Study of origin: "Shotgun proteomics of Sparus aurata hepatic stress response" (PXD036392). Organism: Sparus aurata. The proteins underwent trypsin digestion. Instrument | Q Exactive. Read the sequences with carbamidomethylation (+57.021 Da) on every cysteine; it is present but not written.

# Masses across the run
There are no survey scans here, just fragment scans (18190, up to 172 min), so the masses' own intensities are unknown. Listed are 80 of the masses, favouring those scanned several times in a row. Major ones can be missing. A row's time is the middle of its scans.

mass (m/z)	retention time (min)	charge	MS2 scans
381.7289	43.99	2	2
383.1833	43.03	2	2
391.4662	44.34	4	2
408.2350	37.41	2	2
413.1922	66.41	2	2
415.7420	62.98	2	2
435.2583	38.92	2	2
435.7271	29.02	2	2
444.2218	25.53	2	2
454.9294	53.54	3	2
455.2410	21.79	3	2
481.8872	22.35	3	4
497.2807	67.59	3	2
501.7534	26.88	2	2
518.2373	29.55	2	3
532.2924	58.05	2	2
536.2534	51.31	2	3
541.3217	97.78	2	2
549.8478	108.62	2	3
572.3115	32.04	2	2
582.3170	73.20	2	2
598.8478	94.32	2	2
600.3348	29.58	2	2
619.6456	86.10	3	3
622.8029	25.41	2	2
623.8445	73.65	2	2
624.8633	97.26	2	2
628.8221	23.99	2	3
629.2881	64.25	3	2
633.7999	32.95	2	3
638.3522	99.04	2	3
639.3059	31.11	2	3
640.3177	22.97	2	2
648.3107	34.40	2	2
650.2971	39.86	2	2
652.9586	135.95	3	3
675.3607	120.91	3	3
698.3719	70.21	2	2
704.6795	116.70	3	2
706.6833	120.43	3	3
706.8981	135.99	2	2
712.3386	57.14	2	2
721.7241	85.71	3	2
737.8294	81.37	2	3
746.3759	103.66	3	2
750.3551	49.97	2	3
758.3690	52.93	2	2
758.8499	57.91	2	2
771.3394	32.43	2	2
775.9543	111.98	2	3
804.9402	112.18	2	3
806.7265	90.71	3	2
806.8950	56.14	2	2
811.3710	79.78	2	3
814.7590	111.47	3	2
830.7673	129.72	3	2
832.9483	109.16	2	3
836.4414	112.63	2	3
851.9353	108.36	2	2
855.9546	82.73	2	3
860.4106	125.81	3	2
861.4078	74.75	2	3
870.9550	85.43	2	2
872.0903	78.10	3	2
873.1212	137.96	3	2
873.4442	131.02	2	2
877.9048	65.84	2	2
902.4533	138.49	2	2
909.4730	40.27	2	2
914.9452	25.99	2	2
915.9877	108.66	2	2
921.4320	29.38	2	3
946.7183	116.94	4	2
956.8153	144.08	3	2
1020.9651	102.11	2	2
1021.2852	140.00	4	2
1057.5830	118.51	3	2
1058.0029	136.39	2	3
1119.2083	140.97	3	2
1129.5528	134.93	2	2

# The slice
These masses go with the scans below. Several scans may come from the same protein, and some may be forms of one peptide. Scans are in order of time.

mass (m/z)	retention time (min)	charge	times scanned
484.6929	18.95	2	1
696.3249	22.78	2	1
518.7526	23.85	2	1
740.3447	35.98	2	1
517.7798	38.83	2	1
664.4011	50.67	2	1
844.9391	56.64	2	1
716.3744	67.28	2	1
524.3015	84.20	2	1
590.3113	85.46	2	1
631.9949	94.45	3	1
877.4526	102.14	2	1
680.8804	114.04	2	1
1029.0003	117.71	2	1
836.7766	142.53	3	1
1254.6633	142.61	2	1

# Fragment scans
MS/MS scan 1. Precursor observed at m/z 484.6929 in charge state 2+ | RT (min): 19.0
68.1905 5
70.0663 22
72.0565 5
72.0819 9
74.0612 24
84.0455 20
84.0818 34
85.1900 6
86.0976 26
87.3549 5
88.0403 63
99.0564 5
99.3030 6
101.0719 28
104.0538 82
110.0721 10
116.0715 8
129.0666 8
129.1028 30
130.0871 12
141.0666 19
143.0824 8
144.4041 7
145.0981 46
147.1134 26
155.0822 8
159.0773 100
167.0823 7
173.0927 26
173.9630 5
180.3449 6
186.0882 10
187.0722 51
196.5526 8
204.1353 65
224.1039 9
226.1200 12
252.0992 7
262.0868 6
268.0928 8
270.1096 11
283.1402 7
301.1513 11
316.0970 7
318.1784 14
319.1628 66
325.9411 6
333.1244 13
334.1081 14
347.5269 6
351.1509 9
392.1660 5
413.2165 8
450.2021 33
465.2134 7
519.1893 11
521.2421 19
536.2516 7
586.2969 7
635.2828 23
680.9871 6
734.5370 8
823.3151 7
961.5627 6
Putative peptide: DAM(ox)NAMN(deam)GK
Confidence: 98%
Ions assigned: imm K-NH3 (84.0818), a1 (88.0403), imm M (104.0538), y1-H2O (129.1028), y1-NH3 (130.0871), y1 (147.1134), a2 (159.0773), int. NA (186.0882), b2 (187.0722), y2 (204.1353), int. M(ox)N (262.0868), b3-CH4SO (270.1096), y3-H2O (301.1513), b3-H2O (316.0970), y3 (319.1628), int. AM(ox)N (333.1244), b3 (334.1081), y4 (450.2021), b5 (519.1893), y5 (521.2421), y6 (635.2828)

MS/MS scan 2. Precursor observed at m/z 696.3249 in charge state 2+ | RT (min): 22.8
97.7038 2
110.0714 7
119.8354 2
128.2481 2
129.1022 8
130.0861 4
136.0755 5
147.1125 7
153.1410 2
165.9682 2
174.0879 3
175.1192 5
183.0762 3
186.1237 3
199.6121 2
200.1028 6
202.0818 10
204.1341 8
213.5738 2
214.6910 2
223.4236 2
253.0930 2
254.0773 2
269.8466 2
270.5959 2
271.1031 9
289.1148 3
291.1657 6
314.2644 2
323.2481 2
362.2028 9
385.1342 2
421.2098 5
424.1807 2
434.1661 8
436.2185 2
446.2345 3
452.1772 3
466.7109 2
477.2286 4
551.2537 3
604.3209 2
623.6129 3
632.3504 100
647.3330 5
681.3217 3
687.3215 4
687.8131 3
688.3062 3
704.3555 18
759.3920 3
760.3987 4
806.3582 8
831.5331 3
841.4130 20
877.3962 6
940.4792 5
Putative peptide: NSSYVHGGLDASGK
Confidence: 90%
Ions assigned: imm H (110.0714), y1-H2O (129.1022), y1-NH3 (130.0861), imm Y (136.0755), y1 (147.1125), a2 (174.0879), y2-H2O (186.1237), b2 (202.0818), y2 (204.1341), b3-H2O (271.1031), b3 (289.1148), y3 (291.1657), y4 (362.2028), y9 2+ (421.2098), a4 (424.1807), b4-H2O (434.1661), b4 (452.1772), y5 (477.2286), y7 (647.3330), parent-H2O 2+ (687.3215), parent-NH3 2+ (687.8131), b6 (688.3062), y8 (704.3555), y9 (841.4130), y10 (940.4792)

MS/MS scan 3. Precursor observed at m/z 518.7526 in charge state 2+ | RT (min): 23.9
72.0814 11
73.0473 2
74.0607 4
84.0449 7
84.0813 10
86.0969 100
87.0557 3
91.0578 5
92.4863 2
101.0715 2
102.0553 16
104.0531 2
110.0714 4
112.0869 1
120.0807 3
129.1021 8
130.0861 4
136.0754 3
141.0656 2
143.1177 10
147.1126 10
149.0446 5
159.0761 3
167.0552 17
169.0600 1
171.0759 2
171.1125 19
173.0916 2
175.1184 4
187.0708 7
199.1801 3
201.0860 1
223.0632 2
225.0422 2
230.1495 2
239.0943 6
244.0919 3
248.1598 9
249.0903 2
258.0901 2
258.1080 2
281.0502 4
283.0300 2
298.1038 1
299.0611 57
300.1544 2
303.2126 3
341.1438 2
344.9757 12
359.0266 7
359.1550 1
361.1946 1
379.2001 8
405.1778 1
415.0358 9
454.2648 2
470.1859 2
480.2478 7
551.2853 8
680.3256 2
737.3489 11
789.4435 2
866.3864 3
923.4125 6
Putative peptide: LGEGEATMTK
Confidence: 99%
Ions assigned: imm T (74.0607), imm E-H2O (84.0449), imm K-NH3 (84.0813), imm L/I (86.0969), imm E (102.0553), imm M (104.0531), y1-H2O (129.1021), y1-NH3 (130.0861), a2 (143.1177), y1 (147.1126), int. GE-CO (159.0761), int. GE-H2O (169.0600), b2 (171.1125), int. AT (173.0916), int. GE (187.0708), int. EA (201.0860), y2-H2O (230.1495), int. GEG (244.0919), y2 (248.1598), int. GEA (258.1080), b3 (300.1544), int. GEAT (359.1550), y3 (379.2001), int. ATMT (405.1778), y4 (480.2478), y5 (551.2853), y6 (680.3256), y7 (737.3489), y8 (866.3864), y9 (923.4125)

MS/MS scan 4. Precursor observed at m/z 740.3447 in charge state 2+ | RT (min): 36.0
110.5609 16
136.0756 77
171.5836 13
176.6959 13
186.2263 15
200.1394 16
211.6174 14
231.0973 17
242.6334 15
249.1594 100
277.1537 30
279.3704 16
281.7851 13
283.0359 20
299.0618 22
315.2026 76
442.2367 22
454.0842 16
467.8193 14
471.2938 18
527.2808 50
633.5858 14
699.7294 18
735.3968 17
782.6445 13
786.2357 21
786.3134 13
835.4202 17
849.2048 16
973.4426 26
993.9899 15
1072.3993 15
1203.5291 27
Putative peptide: YITETDTEPDPAK
Confidence: 90%
Ions assigned: imm Y (136.0756), y2-H2O (200.1394), int. TE (231.0973), a2 (249.1594), b2 (277.1537), y3 (315.2026), y5 (527.2808), y9 (973.4426), y11 (1203.5291)

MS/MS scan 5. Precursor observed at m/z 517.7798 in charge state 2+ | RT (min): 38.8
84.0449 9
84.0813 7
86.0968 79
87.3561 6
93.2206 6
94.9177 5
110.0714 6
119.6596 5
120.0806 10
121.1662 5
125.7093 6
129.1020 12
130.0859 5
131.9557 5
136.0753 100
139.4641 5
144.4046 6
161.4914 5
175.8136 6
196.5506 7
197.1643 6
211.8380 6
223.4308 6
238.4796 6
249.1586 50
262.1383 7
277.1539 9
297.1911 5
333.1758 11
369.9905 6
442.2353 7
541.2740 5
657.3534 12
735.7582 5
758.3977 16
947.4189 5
Putative peptide: LYTGGPIADK
Confidence: 90%
Ions assigned: imm K-NH3 (84.0813), imm L/I (86.0968), y1-H2O (129.1020), y1-NH3 (130.0859), imm Y (136.0753), a2 (249.1586), y2 (262.1383), b2 (277.1539), y3 (333.1758), y7 (657.3534), y8 (758.3977)

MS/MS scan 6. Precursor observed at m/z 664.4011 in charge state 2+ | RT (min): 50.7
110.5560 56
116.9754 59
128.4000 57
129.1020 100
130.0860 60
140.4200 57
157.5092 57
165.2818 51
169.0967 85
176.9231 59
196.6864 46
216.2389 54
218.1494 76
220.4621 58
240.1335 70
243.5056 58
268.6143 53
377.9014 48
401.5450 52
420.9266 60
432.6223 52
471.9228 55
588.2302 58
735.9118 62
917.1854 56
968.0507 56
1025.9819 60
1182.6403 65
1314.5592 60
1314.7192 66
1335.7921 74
Putative peptide: KAVLLIGEQGTAK
Confidence: 55%
Ions assigned: y1-H2O (129.1020), y1-NH3 (130.0860), y2 (218.1494)

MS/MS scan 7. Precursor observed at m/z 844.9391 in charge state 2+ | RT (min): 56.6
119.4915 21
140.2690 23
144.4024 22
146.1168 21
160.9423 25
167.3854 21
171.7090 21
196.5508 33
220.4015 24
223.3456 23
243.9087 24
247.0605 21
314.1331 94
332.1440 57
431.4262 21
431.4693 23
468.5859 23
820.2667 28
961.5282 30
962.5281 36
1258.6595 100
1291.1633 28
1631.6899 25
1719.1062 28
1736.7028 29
Putative peptide: TTEVPAELTSNAQTVK
Confidence: 60%
Ions assigned: b3-H2O (314.1331), b3 (332.1440), y9 (961.5282), y9 isotope (962.5281), y12 (1258.6595)

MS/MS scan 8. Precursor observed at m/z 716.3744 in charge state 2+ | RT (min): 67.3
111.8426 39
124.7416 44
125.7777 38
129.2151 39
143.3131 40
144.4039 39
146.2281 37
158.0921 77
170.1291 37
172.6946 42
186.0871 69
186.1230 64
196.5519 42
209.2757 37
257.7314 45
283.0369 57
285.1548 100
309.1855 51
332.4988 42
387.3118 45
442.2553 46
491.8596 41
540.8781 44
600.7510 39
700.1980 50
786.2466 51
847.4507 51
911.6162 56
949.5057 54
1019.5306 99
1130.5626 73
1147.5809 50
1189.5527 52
Putative peptide: NAVQATELTSLER
Confidence: 90%
Ions assigned: a2 (158.0921), b2 (186.0871), b3 (285.1548), y7 (847.4507), y9 (1019.5306), y10-NH3 (1130.5626), y10 (1147.5809)

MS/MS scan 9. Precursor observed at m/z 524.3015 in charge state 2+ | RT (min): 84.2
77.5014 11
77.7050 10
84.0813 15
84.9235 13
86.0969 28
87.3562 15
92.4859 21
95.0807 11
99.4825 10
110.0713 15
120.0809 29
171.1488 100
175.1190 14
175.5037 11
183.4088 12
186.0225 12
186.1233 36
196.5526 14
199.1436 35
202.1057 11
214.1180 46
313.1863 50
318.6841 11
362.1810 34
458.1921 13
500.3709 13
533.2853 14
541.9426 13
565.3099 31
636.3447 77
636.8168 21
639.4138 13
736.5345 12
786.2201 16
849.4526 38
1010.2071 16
Putative peptide: VVNVASVFGR
Confidence: 99%
Ions assigned: imm F (120.0809), a2 (171.1488), y1 (175.1190), int. VN-CO (186.1233), b2 (199.1436), int. VN (214.1180), b3 (313.1863), y3-NH3 (362.1810), y5 (565.3099), y6 (636.3447), y8 (849.4526)

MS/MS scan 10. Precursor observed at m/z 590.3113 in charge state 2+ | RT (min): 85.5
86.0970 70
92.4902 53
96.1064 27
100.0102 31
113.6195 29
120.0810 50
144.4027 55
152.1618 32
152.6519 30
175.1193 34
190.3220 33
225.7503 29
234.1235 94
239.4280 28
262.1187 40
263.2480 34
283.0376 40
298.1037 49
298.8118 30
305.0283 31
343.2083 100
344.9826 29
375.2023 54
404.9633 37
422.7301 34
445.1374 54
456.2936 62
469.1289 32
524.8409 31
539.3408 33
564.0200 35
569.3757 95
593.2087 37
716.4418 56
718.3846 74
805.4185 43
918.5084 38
Putative peptide: NFLSPYVSPR
Confidence: 90%
Ions assigned: imm L/I (86.0970), imm F (120.0810), y1 (175.1193), a2 (234.1235), b2 (262.1187), b3 (375.2023), y6 (718.3846), y7 (805.4185), y8 (918.5084)
Likely co-fragmented peptide: EGEM(ox)FLLPAR (2+), giving y3 (343.2083), y4 (456.2936), y5 (569.3757), y6 (716.4418)

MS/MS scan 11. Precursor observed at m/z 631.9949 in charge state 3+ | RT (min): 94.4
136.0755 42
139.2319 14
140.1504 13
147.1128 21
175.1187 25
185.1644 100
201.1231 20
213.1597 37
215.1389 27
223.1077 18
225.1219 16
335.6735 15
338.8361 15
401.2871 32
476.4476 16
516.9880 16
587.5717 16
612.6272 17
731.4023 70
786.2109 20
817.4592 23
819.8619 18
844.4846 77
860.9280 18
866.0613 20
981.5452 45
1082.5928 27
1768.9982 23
Putative peptide: IVEGYSYTHLSAGDLLR
Confidence: 90%
Ions assigned: imm Y (136.0755), y1 (175.1187), a2 (185.1644), int. LS (201.1231), b2 (213.1597), y3 (401.2871), y7 (731.4023), y8 (844.4846), y9 (981.5452), y10 (1082.5928)

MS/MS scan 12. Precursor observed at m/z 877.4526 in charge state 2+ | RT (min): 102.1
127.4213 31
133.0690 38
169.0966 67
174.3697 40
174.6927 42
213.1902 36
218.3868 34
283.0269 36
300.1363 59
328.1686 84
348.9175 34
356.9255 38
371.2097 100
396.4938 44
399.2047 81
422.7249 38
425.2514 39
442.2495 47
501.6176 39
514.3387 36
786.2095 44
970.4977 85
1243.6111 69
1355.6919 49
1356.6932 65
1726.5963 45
Putative peptide: APMVISNAGIFNTYQK
Confidence: 90%
Ions assigned: b2 (169.0966), b3 (300.1363), int. PMV (328.1686), a4 (371.2097), b4 (399.2047), y8 (970.4977), y12 (1355.6919), y12 isotope (1356.6932)

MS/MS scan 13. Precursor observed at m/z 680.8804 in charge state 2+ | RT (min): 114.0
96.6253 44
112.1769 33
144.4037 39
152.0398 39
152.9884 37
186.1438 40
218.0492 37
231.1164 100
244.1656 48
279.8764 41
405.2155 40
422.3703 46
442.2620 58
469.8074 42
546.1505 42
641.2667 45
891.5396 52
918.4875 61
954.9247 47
Putative peptide: VMVLDYVVPTPK
Confidence: 90%
Ions assigned: b2 (231.1164), y2 (244.1656), y4 (442.2620), y8 (918.4875)

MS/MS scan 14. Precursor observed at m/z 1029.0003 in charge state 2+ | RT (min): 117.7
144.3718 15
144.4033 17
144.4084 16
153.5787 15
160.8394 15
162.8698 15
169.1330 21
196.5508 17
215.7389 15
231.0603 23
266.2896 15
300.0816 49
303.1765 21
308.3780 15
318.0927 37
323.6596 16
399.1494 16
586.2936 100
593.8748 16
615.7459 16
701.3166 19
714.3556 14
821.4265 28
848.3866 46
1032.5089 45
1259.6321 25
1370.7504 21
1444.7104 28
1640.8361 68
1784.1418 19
Putative peptide: DDSVPVGQNLAIFDGPEQR
Confidence: 99%
Ions assigned: b2 (231.0603), b3-H2O (300.0816), y2 (303.1765), b3 (318.0927), b4-H2O (399.1494), y5 (586.2936), y6 (701.3166), y7 (848.3866), y9 (1032.5089), y11 (1259.6321), y13 (1444.7104), y15 (1640.8361)

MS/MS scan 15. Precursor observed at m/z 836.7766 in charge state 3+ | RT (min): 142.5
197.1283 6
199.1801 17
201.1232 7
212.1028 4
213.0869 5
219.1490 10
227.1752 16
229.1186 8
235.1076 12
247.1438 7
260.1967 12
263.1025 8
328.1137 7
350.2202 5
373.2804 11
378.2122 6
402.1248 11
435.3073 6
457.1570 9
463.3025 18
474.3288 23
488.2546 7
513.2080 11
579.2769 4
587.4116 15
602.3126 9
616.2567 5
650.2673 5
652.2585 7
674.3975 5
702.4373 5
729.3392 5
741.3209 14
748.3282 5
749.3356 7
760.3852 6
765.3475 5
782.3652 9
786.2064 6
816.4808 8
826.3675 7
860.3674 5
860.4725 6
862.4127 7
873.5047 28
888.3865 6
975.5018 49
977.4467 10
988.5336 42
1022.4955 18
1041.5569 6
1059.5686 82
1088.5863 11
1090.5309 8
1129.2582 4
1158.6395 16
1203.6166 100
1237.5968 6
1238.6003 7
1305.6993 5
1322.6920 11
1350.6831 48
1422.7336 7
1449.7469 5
Putative peptide: IIVHPNWDIDFVADGNDLTLLK
Confidence: 99%
Ions assigned: a2 (199.1801), int. DI-CO (201.1232), int. PN (212.1028), int. FV-CO (219.1490), b2 (227.1752), int. DI (229.1186), int. DF-CO (235.1076), int. FV (247.1438), y2 (260.1967), int. DF (263.1025), int. IVH (350.2202), y3 (373.2804), int. DGND (402.1248), a4 (435.3073), b4 (463.3025), y4 (474.3288), b8 2+ (488.2546), int. PNWD (513.2080), y5 (587.4116), b10 2+ (602.3126), b6 (674.3975), y6 (702.4373), int. PNWDID (741.3209), y7 (816.4808), b7 (860.4725), y8 (873.5047), b8 (975.5018), y9 (988.5336), y10-H2O (1041.5569), y10 (1059.5686), b9 (1088.5863), y11 (1158.6395), b10 (1203.6166), y12 (1305.6993), a11 (1322.6920), b11 (1350.6831), b12 (1449.7469)

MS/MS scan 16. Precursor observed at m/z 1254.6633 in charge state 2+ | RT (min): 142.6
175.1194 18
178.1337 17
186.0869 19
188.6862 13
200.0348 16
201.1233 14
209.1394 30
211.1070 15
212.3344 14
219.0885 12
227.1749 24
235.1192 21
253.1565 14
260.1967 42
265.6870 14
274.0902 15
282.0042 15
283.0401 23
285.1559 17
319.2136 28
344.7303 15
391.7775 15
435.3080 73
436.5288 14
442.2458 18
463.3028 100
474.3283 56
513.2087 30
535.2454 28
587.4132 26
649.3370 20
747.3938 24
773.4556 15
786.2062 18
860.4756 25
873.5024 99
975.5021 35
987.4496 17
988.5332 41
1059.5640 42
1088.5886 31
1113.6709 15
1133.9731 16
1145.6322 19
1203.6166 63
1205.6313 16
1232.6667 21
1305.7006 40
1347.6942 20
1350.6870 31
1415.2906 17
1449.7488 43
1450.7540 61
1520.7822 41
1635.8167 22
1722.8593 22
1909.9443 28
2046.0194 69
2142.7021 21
Same neutral mass as scan 15, in a different charge state and at about the same time. The peaks in common include that scan's b12, y2, y4, y5, y8, y9, y10 and y12.
Putative peptide: IIVHPNWDIDFVADGNDLTLLK
Confidence: 99%
Ions assigned: b2 (227.1749), int. HP (235.1192), y2 (260.1967), a4 (435.3080), b4 (463.3028), y4 (474.3283), int. PNWD (513.2087), y5 (587.4132), b7 (860.4756), y8 (873.5024), b8 (975.5021), y9 (988.5332), y10 (1059.5640), b9 (1088.5886), b10 (1203.6166), y12 (1305.7006), b11 (1350.6870), b12 (1449.7488), b12 isotope (1450.7540), b13 (1520.7822), b14 (1635.8167), y18 (2046.0194)

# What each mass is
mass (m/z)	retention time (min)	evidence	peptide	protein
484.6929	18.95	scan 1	DAM(ox)NAMN(deam)GK	cirbpa
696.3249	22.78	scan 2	NSSYVHGGLDASGK	G3BP2
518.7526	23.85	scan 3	LGEGEATMTK	SNX5
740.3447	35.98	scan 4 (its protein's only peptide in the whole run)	YITETDTEPDPAK	NDUFB7 (rests on one peptide)
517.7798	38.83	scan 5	LYTGGPIADK	ela3l
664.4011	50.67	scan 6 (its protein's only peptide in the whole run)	KAVLLIGEQGTAK (uncertain)	DNAH5, if the peptide is right (rests on one peptide)
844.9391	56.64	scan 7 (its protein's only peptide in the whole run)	TTEVPAELTSNAQTVK (uncertain)	ACSBG2, if the peptide is right (rests on one peptide)
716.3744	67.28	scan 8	NAVQATELTSLER	C1q domain-containing protein (A0A671U0U2)
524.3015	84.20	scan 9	VVNVASVFGR	DHRS9
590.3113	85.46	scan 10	NFLSPYVSPR	Transferrin receptor protein 1 (A0A671UQF5)
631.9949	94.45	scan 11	IVEGYSYTHLSAGDLLR	CMPK1
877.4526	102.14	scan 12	APMVISNAGIFNTYQK	RETSAT
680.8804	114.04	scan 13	VMVLDYVVPTPK	TXNRD3
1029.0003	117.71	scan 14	DDSVPVGQNLAIFDGPEQR	ETFDH
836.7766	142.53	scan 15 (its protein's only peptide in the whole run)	IIVHPNWDIDFVADGNDLTLLK	Proproteinase E-like (A0A671WFH4) (rests on one peptide)
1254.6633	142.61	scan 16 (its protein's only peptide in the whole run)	IIVHPNWDIDFVADGNDLTLLK	Proproteinase E-like (A0A671WFH4) (rests on one peptide)